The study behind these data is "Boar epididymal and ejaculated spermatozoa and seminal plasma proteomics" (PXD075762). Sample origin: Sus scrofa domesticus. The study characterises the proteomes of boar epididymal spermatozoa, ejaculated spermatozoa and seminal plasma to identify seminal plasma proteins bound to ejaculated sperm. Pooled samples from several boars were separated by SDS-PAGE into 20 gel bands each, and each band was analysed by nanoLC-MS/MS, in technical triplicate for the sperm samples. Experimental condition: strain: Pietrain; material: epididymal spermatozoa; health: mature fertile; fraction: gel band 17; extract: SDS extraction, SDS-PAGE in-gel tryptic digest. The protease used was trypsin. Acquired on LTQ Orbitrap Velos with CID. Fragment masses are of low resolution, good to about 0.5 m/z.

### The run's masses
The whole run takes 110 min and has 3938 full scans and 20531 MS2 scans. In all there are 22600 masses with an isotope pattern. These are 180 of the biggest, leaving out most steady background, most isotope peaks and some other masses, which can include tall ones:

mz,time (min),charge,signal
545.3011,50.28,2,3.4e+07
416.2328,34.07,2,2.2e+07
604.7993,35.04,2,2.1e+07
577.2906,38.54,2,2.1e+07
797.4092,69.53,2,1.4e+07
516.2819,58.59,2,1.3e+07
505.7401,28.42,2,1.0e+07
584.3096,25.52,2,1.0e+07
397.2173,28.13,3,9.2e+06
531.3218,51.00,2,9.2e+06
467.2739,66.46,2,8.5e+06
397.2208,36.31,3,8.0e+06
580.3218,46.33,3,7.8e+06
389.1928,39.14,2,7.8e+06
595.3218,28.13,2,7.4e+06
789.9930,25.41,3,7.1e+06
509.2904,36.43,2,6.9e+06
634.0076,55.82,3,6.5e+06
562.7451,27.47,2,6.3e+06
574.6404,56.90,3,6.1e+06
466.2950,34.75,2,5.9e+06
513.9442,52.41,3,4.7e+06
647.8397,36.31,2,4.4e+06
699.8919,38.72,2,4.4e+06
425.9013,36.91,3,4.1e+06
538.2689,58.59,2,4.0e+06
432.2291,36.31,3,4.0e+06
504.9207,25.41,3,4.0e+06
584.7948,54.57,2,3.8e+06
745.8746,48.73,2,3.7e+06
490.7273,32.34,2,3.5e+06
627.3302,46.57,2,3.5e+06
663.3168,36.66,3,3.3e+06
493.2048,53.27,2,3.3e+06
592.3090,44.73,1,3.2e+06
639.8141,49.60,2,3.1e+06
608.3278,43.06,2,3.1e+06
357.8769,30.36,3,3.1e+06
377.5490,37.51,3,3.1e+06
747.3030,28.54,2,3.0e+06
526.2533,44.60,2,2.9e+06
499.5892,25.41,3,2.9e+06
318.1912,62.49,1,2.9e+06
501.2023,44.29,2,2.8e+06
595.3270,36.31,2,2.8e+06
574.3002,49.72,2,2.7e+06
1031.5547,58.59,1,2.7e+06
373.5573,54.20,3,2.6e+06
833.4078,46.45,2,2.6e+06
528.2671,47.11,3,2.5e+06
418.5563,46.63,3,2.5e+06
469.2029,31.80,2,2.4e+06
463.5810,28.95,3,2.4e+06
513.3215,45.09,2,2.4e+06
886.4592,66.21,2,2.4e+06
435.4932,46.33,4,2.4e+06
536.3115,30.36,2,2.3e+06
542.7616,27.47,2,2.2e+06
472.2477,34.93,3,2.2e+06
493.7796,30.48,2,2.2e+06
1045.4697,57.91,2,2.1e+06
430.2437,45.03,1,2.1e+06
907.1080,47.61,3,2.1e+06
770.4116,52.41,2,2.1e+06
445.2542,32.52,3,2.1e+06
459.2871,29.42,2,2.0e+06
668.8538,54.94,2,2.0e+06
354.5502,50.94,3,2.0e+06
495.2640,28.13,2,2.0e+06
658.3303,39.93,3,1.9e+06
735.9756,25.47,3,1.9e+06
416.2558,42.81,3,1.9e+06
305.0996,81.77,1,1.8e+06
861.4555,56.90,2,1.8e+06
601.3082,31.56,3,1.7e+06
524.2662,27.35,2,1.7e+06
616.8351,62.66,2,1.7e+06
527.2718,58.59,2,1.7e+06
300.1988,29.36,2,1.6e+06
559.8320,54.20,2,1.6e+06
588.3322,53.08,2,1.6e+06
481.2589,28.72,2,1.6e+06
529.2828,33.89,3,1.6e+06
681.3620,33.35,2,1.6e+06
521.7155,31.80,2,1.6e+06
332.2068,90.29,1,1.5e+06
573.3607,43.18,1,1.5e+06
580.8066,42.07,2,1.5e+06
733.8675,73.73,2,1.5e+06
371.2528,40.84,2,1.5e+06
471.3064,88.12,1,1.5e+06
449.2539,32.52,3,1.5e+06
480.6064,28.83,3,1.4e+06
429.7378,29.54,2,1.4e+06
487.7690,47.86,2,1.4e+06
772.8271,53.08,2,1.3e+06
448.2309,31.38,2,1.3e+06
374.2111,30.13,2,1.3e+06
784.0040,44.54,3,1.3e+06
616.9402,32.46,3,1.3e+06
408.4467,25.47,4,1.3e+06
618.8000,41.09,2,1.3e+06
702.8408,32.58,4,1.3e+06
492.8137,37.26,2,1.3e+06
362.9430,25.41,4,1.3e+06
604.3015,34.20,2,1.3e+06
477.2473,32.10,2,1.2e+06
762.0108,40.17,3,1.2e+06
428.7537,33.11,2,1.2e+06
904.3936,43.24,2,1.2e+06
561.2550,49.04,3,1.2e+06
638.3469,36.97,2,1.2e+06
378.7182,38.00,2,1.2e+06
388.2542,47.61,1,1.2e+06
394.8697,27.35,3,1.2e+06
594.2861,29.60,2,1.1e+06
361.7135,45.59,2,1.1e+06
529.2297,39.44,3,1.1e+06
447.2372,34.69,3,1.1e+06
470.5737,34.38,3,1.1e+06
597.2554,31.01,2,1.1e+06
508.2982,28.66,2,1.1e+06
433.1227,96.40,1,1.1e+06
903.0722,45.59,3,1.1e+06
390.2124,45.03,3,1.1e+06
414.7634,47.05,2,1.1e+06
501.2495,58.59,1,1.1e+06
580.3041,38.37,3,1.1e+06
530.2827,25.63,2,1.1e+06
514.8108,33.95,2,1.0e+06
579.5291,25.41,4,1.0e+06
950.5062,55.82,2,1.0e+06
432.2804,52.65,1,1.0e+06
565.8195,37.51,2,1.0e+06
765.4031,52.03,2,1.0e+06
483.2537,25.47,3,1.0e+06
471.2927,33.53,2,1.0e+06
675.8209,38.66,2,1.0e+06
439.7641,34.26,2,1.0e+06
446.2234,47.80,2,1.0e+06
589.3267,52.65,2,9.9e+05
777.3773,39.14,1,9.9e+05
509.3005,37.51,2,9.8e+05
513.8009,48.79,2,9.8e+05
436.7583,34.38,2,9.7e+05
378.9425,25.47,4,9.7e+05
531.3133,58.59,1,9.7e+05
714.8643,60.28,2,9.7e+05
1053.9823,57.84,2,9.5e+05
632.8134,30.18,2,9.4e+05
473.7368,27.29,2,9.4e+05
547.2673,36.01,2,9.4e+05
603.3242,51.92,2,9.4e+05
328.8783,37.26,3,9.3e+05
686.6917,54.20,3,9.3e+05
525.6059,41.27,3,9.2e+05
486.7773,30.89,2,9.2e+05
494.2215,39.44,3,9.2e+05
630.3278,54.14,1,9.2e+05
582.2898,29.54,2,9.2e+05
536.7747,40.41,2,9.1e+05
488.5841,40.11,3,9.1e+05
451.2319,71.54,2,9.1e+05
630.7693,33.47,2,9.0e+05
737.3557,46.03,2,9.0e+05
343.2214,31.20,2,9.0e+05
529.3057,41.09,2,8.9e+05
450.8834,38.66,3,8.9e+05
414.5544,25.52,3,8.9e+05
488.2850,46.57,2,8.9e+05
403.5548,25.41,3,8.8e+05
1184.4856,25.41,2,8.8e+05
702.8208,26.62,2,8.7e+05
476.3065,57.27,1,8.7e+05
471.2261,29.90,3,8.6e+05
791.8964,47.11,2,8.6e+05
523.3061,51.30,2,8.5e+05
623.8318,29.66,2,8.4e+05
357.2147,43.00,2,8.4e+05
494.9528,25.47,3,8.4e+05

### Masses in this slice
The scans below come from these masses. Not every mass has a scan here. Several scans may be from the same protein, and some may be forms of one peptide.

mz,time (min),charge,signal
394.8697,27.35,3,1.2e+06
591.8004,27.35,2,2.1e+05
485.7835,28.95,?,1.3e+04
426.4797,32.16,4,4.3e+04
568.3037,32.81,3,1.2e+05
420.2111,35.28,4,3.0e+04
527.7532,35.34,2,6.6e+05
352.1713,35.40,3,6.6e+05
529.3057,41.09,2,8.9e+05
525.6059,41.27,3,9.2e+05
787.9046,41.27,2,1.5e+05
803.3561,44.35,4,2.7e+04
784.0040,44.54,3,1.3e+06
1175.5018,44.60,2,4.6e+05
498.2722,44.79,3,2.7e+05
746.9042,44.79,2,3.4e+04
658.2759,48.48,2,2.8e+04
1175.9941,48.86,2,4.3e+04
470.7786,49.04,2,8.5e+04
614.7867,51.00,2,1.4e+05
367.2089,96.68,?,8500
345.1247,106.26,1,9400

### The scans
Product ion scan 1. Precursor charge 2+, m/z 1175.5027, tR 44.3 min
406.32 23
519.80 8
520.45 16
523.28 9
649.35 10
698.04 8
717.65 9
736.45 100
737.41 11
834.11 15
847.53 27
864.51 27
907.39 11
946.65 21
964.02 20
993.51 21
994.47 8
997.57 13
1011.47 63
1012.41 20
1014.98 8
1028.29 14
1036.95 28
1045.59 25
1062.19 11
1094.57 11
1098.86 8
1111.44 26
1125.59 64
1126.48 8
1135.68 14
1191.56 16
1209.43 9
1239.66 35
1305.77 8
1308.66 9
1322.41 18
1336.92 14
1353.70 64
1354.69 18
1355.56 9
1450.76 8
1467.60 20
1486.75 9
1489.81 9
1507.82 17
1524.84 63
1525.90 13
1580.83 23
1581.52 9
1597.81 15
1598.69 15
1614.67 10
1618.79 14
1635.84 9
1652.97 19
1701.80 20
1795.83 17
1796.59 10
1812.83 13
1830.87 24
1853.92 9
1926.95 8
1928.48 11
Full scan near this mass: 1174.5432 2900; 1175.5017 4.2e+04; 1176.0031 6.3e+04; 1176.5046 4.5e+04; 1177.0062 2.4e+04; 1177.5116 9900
Suggested sequence: FIYGGC(cam)QGNNNNFQSENVC(cam)K (prob. 99%)
Protein: BPTI/Kunitz inhibitor domain-containing protein (A0A8D0XGH9)
Explained peaks: y(3) or b(3)-H2O 406.32 | y(4) or b(5)-H2O 520.45 | y(5) 649.35 | y(6) 736.45 | y(6) M+1 737.41 | y(7)-NH3 847.53 | y(7) 864.51 | y(17)^2 964.02 | y(8)-H2O 993.51 | y(8)-H2O M+1 994.47 | b(9) 997.57 | y(8) 1011.47 | y(8) M+1 1012.41 | y(18)^2 1045.59 | b(10)-NH3 1094.57 | b(10) 1111.44 | y(9) 1125.59 | y(9) M+1 1126.48 | y(10) 1239.66 | y(11) 1353.70 | y(11) M+1 1354.69 | y(12) 1467.60 | b(13) 1486.75 | y(13) 1524.84 | y(13) M+1 1525.90 | b(14)-NH3 1597.81 | b(14)-NH3 M+1 1598.69 | b(14) 1614.67 | b(15) 1701.80 | y(15)-NH3 1795.83 | y(15) 1812.83 | b(16) 1830.87

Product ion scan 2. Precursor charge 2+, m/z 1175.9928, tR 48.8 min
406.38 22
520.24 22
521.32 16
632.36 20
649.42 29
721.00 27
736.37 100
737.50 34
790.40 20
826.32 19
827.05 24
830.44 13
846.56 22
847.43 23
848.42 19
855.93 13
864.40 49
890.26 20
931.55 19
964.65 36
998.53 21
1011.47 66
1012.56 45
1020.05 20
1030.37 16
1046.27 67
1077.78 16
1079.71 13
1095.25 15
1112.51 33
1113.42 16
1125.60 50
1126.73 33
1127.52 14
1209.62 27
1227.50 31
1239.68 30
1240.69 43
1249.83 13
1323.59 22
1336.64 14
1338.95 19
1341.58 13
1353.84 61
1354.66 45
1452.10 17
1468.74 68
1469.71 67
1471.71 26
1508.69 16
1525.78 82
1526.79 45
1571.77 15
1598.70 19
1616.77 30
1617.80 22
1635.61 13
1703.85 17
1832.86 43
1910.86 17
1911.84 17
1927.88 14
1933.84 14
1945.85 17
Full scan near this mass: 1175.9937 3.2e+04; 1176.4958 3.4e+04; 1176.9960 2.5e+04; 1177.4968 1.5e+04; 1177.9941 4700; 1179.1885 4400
Relative to scan 1, this peptide measures about 0.98 Da heavier. The peaks in common include scan 1's y(5), y(6), y(7), y(8), y(9), y(10) and y(11).
Suggested sequence: FIYGGC(cam)QGN(deam)NNNFQSENVC(cam)K (prob. 65%) or FIYGGC(cam)QGNN(deam)NNFQSENVC(cam)K (prob. 25%)
Localization is not certain.
Protein: BPTI/Kunitz inhibitor domain-containing protein (A0A8D0XGH9)
Explained peaks, assuming the first: y(3) or b(3)-H2O 406.38 | y(4) or b(5)-H2O 520.24 | y(5)-NH3 632.36 | y(5) 649.42 | y(6) 736.37 | y(6) M+1 737.50 | b(7) 826.32 | y(7)-H2O 846.56 | y(7)-NH3 847.43 | y(7) 864.40 | y(17)^2 964.65 | b(9) 998.53 | y(8) 1011.47 | y(8) M+1 1012.56 | y(18)^2 1046.27 | b(10) 1112.51 | b(10) M+1 1113.42 | y(9) 1125.60 | y(9) M+1 1126.73 | b(11)-NH3 1209.62 | y(10) 1239.68 | b(12)-NH3 1323.59 | y(11)-NH3 1336.64 | y(11) 1353.84 | y(11) M+1 1354.66 | y(12) 1468.74 | y(12) M+1 1469.71 | y(13)-NH3 1508.69 | y(13) 1525.78 | y(13) M+1 1526.79 | b(14)-NH3 1598.70 | y(17)-NH3 1910.86 | y(17)-NH3 M+1 1911.84 | y(17) 1927.88 | b(17) 1945.85

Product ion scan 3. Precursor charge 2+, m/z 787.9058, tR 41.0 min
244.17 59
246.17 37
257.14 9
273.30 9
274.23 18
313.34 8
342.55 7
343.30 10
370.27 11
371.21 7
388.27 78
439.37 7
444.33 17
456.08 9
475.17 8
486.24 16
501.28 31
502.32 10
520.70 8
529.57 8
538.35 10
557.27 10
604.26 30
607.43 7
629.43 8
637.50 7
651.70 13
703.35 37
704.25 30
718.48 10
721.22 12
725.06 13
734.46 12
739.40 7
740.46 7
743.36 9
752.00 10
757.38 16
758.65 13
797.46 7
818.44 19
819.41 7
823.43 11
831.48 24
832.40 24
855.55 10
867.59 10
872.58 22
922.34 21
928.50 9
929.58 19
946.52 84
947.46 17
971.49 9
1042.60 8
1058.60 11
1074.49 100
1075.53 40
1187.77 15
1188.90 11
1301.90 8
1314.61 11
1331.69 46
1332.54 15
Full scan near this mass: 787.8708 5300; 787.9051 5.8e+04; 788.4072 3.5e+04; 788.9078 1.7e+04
Suggested sequence: C(cam)LNIKQDVC(cam)SLPK (prob. 99%)
Protein: BPTI/Kunitz inhibitor domain-containing protein (A0A8D0XGH9)
Explained peaks: y(2) 244.17 | a(2) 246.17 | b(2) 274.23 | b(3)-H2O 370.27 | b(3) 388.27 | y(4) 444.33 | b(4) 501.28 | b(4) M+1 502.32 | y(5) 604.26 | b(5) 629.43 | y(11)^2 651.70 | y(6) 703.35 | b(6)-H2O 739.40 | b(6)-NH3 740.46 | b(6) 757.38 | y(7) 818.44 | y(7) M+1 819.41 | b(7)-NH3 855.55 | b(7) 872.58 | y(8)-H2O 928.50 | y(8)-NH3 929.58 | y(8) 946.52 | y(8) M+1 947.46 | b(8) 971.49 | y(9) 1074.49 | y(9) M+1 1075.53 | y(10) 1187.77 | y(10) M+1 1188.90 | y(11) 1301.90 | b(11)-NH3 1314.61 | b(11) 1331.69 | b(11) M+1 1332.54

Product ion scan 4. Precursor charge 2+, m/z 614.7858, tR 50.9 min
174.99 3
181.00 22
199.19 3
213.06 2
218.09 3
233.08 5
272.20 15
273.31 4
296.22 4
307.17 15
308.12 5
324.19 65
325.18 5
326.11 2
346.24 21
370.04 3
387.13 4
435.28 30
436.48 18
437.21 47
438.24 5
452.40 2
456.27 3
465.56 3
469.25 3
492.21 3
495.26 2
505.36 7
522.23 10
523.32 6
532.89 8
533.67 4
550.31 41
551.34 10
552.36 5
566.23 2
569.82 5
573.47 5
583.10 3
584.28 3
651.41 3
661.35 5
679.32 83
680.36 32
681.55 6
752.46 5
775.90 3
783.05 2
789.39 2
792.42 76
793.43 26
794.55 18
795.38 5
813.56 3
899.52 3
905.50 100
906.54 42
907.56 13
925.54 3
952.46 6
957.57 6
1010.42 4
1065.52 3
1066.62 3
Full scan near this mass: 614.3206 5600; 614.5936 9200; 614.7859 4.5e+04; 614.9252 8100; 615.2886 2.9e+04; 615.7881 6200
Suggested sequence: YC(cam)LIEDYPR (prob. 99%)
Protein: Epididymal sperm-binding protein 1 (ELSPBP1, Q7YR83)
Explained peaks: y(2) 272.20 | a(2) 296.22 | b(2) 324.19 | y(3) 435.28 | b(3) 437.21 | b(3) M+1 438.24 | a(4) 522.23 | y(4) 550.31 | y(4) M+1 551.34 | y(5) 679.32 | y(5) M+1 680.36 | y(6) 792.42 | y(6) M+1 793.43 | y(7) 905.50 | y(7) M+1 906.54 | b(7) 957.57 | y(8) 1065.52

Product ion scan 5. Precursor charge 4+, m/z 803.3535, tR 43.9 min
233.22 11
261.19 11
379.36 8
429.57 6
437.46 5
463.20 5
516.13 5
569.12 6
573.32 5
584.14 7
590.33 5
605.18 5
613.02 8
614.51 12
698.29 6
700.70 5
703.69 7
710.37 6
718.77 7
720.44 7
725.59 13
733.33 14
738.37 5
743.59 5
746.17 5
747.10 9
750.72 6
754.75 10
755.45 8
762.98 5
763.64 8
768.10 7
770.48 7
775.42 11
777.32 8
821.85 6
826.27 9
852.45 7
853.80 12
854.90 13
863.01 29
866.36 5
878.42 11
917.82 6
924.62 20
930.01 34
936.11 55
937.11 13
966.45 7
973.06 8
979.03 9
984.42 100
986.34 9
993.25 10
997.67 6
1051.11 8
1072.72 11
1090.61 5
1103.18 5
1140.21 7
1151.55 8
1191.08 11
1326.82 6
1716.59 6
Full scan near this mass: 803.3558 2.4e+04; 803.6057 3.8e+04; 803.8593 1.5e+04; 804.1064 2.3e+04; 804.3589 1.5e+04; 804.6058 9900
Suggested sequence: FIYGGC(cam)QGNNNNFQSEN(deam)VC(cam)KDIC(cam)SQKK (prob. 50%) or FIYGGC(cam)QGNNNNFQ(deam)SENVC(cam)KDIC(cam)SQKK (prob. 30%) or FIYGGC(cam)QGNNNN(deam)FQSENVC(cam)KDIC(cam)SQKK (prob. 5%)
Localization is not certain.
Protein: BPTI/Kunitz inhibitor domain-containing protein (A0A8D0XGH9), if the peptide is right
Explained peaks, assuming the first: a(2) 233.22 | b(2) 261.19 | b(4)-H2O 463.20 | b(6) 698.29 | y(17)^3 700.70 | y(12)^2 755.45 | b(7) 826.27 | y(14)-H2O^2 853.80 | y(14)^2 863.01 | b(8)-NH3 866.36 | y(7) 878.42 | y(24)^3 930.01 | y(15)^2 936.11 | y(25)^3 984.42 | y(16)^2 993.25 | b(19)^2 1103.18

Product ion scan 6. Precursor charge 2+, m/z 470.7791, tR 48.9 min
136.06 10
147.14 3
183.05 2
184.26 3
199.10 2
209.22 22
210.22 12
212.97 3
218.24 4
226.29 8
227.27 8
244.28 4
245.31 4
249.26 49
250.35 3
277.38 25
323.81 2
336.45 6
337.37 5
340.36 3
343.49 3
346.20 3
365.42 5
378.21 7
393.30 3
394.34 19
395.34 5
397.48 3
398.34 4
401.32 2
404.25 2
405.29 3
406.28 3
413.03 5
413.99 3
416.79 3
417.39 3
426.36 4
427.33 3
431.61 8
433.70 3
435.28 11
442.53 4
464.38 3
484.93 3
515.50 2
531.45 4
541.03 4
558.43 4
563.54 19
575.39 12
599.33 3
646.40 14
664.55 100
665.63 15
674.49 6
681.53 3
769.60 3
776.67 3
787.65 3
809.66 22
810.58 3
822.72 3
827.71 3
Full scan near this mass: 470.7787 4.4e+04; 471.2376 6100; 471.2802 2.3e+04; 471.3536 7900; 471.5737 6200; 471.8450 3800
Suggested sequence: LYTVVFAK (prob. 99%)
Protein: A-kinase anchor 110kDa C-terminal domain-containing protein (A0A8D1C9E9)
Explained peaks: imm. Y 136.06 | y(1) 147.14 | y(2) 218.24 | a(2) 249.26 | b(2) 277.38 | y(3) 365.42 | b(3) 378.21 | y(4) 464.38 | b(5)-H2O 558.43 | y(5) 563.54 | y(6)-H2O 646.40 | y(6) 664.55 | y(6) M+1 665.63 | b(7)-H2O 776.67 | y(7)-H2O 809.66 | y(7) 827.71

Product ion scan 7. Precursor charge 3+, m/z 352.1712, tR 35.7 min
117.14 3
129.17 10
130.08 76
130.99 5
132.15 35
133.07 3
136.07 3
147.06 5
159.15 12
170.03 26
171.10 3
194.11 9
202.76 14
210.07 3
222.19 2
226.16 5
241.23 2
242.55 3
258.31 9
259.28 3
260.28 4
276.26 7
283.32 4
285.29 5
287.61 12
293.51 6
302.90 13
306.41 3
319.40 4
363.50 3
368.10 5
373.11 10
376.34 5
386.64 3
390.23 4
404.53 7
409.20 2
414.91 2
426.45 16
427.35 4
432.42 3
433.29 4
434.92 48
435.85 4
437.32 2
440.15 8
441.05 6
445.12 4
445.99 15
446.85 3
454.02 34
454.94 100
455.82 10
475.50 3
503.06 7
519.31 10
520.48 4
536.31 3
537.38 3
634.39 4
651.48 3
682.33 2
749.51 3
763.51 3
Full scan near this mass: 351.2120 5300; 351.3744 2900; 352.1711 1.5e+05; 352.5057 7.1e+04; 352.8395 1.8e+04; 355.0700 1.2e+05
Suggested sequence: WWYDKEK (prob. 99%)
Protein: BPTI/Kunitz inhibitor domain-containing protein (A0A8D0XGH9)
Explained peaks: y(1)-H2O 129.17 | y(1)-NH3 130.08 | imm. Y 136.07 | y(1) 147.06 | imm. W 159.15 | y(3)^2 202.76 | y(2)-H2O 258.31 | y(2) 276.26 | b(2) 373.11 | y(6)^2 434.92 | b(6)-H2O^2 445.99 | b(6)^2 454.94 | y(4) 519.31 | y(4) M+1 520.48 | b(3) 536.31 | y(5) 682.33

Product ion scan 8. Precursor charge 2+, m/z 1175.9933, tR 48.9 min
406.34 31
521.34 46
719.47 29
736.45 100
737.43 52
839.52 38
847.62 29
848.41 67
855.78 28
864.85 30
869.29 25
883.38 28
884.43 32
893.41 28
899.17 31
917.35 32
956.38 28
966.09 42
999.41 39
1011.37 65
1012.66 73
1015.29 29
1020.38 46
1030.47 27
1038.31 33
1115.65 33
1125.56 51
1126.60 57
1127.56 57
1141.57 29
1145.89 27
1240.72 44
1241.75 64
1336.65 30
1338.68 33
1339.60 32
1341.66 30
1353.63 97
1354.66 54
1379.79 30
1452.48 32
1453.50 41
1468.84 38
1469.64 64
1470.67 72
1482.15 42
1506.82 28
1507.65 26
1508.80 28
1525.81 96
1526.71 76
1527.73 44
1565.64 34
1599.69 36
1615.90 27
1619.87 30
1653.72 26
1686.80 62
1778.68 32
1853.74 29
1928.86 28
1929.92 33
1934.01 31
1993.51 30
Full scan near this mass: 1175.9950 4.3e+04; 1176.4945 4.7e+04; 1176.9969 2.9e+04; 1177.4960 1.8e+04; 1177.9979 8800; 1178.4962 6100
Suggested sequence: FIYGGC(cam)QGNNN(deam)NFQSENVC(cam)K (prob. 40%) or FIYGGC(cam)QGNNNN(deam)FQSENVC(cam)K (prob. 25%) or FIYGGC(cam)QGNNNNFQSEN(deam)VC(cam)K (prob. 10%) or FIYGGC(cam)QGN(deam)NNNFQSENVC(cam)K (prob. 10%)
Localization is not certain.
Protein: BPTI/Kunitz inhibitor domain-containing protein (A0A8D0XGH9)
Explained peaks, assuming the first: y(3) 406.34 | y(6)-NH3 719.47 | y(6) 736.45 | y(6) M+1 737.43 | y(7)-NH3 847.62 | b(8) 883.38 | y(8) 1011.37 | y(9) 1125.56 | y(10) 1240.72 | y(11) 1354.66 | y(12) 1468.84 | y(13)-NH3 1508.80 | y(13) 1525.81 | y(13) M+1 1526.71 | b(14) 1615.90 | y(14) 1653.72 | y(16)-NH3 1853.74 | b(17)-NH3 1928.86 | b(17)-NH3 M+1 1929.92

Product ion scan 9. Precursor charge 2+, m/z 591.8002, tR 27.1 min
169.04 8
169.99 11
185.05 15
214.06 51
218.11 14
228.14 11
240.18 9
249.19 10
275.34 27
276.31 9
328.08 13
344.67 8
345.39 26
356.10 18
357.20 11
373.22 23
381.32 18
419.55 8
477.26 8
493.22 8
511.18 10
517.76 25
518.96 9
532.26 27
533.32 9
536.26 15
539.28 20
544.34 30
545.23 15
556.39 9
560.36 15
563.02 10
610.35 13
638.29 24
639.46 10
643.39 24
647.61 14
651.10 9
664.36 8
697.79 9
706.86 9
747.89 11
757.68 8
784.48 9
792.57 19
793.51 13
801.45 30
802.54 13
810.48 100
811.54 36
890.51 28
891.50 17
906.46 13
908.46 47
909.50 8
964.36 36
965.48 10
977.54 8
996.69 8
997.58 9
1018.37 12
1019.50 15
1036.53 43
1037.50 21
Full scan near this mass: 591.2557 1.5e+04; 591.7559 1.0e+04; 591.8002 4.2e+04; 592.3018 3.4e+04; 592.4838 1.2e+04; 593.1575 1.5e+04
Compared with scan 7, this peptide measures about 128.09 Da heavier. The peaks in common include that scan's b(2) and b(3). Moved by the same mass: scan 7's y(1) to 275.34 (y(2) here), y(5) to 810.48 (y(6) here).
Suggested sequence: WWYDKEKK (prob. 99%)
Protein: BPTI/Kunitz inhibitor domain-containing protein (A0A8D0XGH9)
Explained peaks: y(2) 275.34 | b(2) 373.22 | y(4) 532.26 | y(4) M+1 533.32 | b(3) 536.26 | y(6) 810.48 | y(6) M+1 811.54 | b(6)-H2O 890.51 | b(6)-H2O M+1 891.50 | b(6) 908.46 | b(6) M+1 909.50 | y(7) 996.69 | b(7)-NH3 1019.50 | b(7) 1036.53 | b(7) M+1 1037.50

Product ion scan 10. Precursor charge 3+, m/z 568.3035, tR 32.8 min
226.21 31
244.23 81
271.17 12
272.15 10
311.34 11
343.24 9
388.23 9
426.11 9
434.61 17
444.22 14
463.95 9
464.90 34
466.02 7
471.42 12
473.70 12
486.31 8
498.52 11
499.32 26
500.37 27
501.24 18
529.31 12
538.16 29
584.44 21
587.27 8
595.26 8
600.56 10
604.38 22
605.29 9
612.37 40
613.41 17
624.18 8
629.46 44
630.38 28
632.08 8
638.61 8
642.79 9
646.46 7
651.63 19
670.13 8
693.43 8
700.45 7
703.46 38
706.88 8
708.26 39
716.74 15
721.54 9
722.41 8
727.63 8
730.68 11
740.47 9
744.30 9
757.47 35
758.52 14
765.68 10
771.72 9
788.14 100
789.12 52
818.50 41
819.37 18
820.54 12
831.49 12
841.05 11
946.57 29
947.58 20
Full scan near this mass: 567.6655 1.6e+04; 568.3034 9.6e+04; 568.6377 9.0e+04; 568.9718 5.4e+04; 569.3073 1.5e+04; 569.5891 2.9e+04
Against scan 3, the neutral mass is about 128.09 Da heavier. The peaks in common include that scan's y(2), y(5), y(6), y(7), y(8) and y(11)^2. Shifted by that mass: scan 3's b(4) to 629.46 (b(5) here), b(5) to 757.47 (b(6) here).
Suggested sequence: KC(cam)LNIKQDVC(cam)SLPK (prob. 99%)
Protein: BPTI/Kunitz inhibitor domain-containing protein (A0A8D0XGH9)
Explained peaks: y(2)-H2O 226.21 | y(2) 244.23 | b(2)-H2O 271.17 | y(8)^2 473.70 | b(4)-NH3 499.32 | y(9)^2 538.16 | y(5) 604.38 | y(5) M+1 605.29 | b(5)-NH3 612.37 | b(5)-NH3 M+1 613.41 | b(5) 629.46 | y(11)^2 651.63 | y(6) 703.46 | y(12)^2 708.26 | b(12)-H2O^2 721.54 | b(12)^2 730.68 | b(6)-NH3 740.47 | b(6) 757.47 | b(6) M+1 758.52 | y(13)^2 788.14 | y(7) 818.50 | y(7) M+1 819.37 | y(8) 946.57 | y(8) M+1 947.58

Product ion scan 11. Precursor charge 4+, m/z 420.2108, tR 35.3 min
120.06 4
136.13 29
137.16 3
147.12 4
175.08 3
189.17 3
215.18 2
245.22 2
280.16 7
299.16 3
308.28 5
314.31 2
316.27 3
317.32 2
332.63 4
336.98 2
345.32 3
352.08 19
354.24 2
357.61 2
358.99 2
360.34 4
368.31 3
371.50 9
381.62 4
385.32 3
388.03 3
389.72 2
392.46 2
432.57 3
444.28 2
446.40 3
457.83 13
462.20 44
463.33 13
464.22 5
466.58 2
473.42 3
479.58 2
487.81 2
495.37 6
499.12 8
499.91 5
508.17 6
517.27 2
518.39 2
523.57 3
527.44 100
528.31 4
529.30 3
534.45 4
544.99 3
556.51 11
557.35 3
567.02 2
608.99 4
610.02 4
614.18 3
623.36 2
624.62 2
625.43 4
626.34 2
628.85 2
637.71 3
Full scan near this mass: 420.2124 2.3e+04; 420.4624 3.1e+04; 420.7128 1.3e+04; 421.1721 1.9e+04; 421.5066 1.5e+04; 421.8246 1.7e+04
Suggested sequence: C(cam)FPGYGM(ox)NILKHPK (prob. 95%)
Protein: Zona pellucida-binding protein 1 (ZPBP, Q29108)
Explained peaks: imm. Y 136.13 | b(2) 308.28 | y(9)^3 352.08 | y(12)^3 457.83 | b(4) 462.20 | b(4) M+1 463.33 | y(9)^2 527.44 | b(5) 625.43

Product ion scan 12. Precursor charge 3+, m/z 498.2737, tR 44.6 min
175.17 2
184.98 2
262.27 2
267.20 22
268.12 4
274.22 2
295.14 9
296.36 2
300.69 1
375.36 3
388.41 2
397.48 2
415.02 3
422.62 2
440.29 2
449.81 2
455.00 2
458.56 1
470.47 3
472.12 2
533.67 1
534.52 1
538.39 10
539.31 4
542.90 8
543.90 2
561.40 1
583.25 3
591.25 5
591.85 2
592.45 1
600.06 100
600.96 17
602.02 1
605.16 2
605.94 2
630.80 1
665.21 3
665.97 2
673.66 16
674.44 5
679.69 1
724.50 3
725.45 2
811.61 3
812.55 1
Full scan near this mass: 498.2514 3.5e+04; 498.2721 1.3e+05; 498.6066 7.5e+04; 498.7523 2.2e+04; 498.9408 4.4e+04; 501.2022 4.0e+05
Suggested sequence: FFNQQVEVLGRR (prob. 98%)
Protein: Zona pellucida-binding protein 1 (ZPBP, Q29108)
Explained peaks: a(2) 267.20 | b(2) 295.14 | y(7)^2 415.02 | y(9)^2 542.90 | y(5)-NH3 583.25 | y(10)^2 600.06 | b(5) 665.21 | y(11)^2 673.66

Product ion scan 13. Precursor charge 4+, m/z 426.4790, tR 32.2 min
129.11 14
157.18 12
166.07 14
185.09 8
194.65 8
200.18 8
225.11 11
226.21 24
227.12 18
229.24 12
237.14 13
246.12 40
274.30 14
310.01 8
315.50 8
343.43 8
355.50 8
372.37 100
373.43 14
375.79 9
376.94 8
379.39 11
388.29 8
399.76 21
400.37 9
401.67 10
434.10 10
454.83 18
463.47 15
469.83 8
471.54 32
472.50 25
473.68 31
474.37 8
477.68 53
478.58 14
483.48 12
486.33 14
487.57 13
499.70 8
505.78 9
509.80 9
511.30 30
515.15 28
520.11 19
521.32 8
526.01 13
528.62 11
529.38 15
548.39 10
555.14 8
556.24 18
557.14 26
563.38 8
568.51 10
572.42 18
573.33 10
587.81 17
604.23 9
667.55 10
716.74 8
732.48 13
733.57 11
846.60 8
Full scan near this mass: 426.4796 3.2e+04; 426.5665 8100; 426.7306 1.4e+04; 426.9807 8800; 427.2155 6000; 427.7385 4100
Relative to scan 3, this peptide measures about 128.09 Da heavier. Recurring here: scan 3's b(2) and b(3). Moved by the same mass: scan 3's y(2) to 372.37 (y(3) here), y(4) to 572.42 (y(5) here), y(5) to 732.48 (y(6) here).
Suggested sequence: C(cam)LNIKQDVC(cam)SLPKK (prob. 98%)
Protein: BPTI/Kunitz inhibitor domain-containing protein (A0A8D0XGH9)
Explained peaks: b(3)^2 194.65 | a(2) 246.12 | b(2) 274.30 | b(5)^2 315.50 | y(3) 372.37 | y(3) M+1 373.43 | b(6)^2 379.39 | b(3) 388.29 | y(12)-H2O^3 471.54 | y(8)^2 473.68 | b(8)^2 486.33 | y(5) 572.42 | y(6) 732.48

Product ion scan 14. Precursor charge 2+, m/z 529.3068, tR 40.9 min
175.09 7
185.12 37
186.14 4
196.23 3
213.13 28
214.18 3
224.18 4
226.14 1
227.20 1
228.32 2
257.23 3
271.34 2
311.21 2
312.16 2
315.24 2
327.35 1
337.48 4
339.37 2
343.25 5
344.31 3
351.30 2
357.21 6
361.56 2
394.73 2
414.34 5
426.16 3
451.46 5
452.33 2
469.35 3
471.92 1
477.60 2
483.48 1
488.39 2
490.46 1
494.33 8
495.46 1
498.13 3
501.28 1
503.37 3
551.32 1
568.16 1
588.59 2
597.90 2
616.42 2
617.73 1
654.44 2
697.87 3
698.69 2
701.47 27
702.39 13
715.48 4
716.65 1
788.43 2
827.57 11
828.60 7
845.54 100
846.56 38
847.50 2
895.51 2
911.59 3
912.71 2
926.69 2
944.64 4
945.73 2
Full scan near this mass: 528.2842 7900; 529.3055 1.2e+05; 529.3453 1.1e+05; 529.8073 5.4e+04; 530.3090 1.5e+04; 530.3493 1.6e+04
Suggested sequence: IVGSPNFPVK (prob. 99%)
Protein: Zona pellucida-binding protein 1 (ZPBP, Q29108)
Explained peaks: a(2) 185.12 | b(2) 213.13 | y(2)-H2O 228.32 | b(4)-H2O 339.37 | y(3) 343.25 | y(6)^2 351.30 | b(4) 357.21 | y(6) 701.47 | y(6) M+1 702.39 | b(7) 715.48 | b(7) M+1 716.65 | y(8)-H2O 827.57 | y(8) 845.54 | y(8) M+1 846.56 | b(9) 911.59 | b(9) M+1 912.71 | y(9)-H2O 926.69 | y(9) 944.64 | y(9) M+1 945.73

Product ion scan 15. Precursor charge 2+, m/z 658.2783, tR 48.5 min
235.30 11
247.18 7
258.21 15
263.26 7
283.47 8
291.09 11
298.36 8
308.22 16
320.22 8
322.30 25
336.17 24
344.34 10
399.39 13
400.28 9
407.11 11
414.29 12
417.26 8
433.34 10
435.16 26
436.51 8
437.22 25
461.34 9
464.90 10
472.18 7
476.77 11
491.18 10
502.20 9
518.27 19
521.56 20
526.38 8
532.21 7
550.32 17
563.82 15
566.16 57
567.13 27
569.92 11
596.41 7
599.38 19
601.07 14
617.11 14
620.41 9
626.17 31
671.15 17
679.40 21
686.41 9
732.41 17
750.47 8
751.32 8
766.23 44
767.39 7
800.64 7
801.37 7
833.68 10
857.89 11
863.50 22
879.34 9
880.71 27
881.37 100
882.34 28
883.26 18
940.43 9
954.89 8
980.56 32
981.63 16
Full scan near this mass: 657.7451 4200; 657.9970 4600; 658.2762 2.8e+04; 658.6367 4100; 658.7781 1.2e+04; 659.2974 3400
Suggested sequence: N(deam)GYVDSIEDM(ox)R (prob. 98%)
Protein: Epididymal protein 3B (E3, Q8MI70)
Explained peaks: a(3) 308.22 | y(2) 322.30 | b(3) 336.17 | b(4)-H2O 417.26 | b(4) 435.16 | y(3) 437.22 | b(5)-H2O 532.21 | b(5) 550.32 | y(4) 566.16 | y(4) M+1 567.13 | y(10)^2 601.07 | y(5) 679.40 | b(7)-H2O 732.41 | b(7) 750.47 | y(6) 766.23 | y(6) M+1 767.39 | b(8) 879.34 | y(7) 881.37 | y(7) M+1 882.34 | y(8) 980.56 | y(8) M+1 981.63

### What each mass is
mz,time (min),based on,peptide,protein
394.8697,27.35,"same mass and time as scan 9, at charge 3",WWYDKEKK,BPTI/Kunitz inhibitor domain-containing protein (A0A8D0XGH9)
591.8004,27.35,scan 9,WWYDKEKK,BPTI/Kunitz inhibitor domain-containing protein (A0A8D0XGH9)
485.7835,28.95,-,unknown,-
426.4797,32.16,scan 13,C(cam)LNIKQDVC(cam)SLPKK,BPTI/Kunitz inhibitor domain-containing protein (A0A8D0XGH9)
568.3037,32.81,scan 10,KC(cam)LNIKQDVC(cam)SLPK,BPTI/Kunitz inhibitor domain-containing protein (A0A8D0XGH9)
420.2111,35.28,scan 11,C(cam)FPGYGM(ox)NILKHPK,ZPBP
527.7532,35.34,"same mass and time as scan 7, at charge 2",WWYDKEK,BPTI/Kunitz inhibitor domain-containing protein (A0A8D0XGH9)
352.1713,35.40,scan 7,WWYDKEK,BPTI/Kunitz inhibitor domain-containing protein (A0A8D0XGH9)
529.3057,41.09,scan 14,IVGSPNFPVK,ZPBP
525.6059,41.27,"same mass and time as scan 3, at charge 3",C(cam)LNIKQDVC(cam)SLPK,BPTI/Kunitz inhibitor domain-containing protein (A0A8D0XGH9)
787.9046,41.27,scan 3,C(cam)LNIKQDVC(cam)SLPK,BPTI/Kunitz inhibitor domain-containing protein (A0A8D0XGH9)
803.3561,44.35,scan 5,FIYGGC(cam)QGNNNNFQSEN(deam)VC(cam)KDIC(cam)SQKK (only a guess),"BPTI/Kunitz inhibitor domain-containing protein (A0A8D0XGH9), if the peptide is right"
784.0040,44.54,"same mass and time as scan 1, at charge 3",FIYGGC(cam)QGNNNNFQSENVC(cam)K,BPTI/Kunitz inhibitor domain-containing protein (A0A8D0XGH9)
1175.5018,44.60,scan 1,FIYGGC(cam)QGNNNNFQSENVC(cam)K,BPTI/Kunitz inhibitor domain-containing protein (A0A8D0XGH9)
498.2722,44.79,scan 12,FFNQQVEVLGRR,ZPBP
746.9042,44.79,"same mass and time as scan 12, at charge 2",FFNQQVEVLGRR,ZPBP
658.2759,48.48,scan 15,N(deam)GYVDSIEDM(ox)R,Epididymal protein 3B (Q8MI70)
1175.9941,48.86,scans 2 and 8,FIYGGC(cam)QGN(deam)NNNFQSENVC(cam)K (site uncertain),BPTI/Kunitz inhibitor domain-containing protein (A0A8D0XGH9)
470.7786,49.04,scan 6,LYTVVFAK,A-kinase anchor 110kDa C-terminal domain-containing protein (A0A8D1C9E9)
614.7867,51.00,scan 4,YC(cam)LIEDYPR,ELSPBP1
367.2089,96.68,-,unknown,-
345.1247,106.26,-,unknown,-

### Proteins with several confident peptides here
- Scans 1, 2, 3, 7, 8, 9, 10 and 13: 6 peptides of BPTI/Kunitz inhibitor domain-containing protein (A0A8D0XGH9). These scans cover residues 106-120, 131-138 and 143-162 of its 175 residues. Scan 5 may belong here too.
- Scans 11, 12 and 14: 3 peptides of Zona pellucida-binding protein 1 (ZPBP, Q29108). These scans cover residues 62-71, 268-279 and 301-314 of its 350 residues.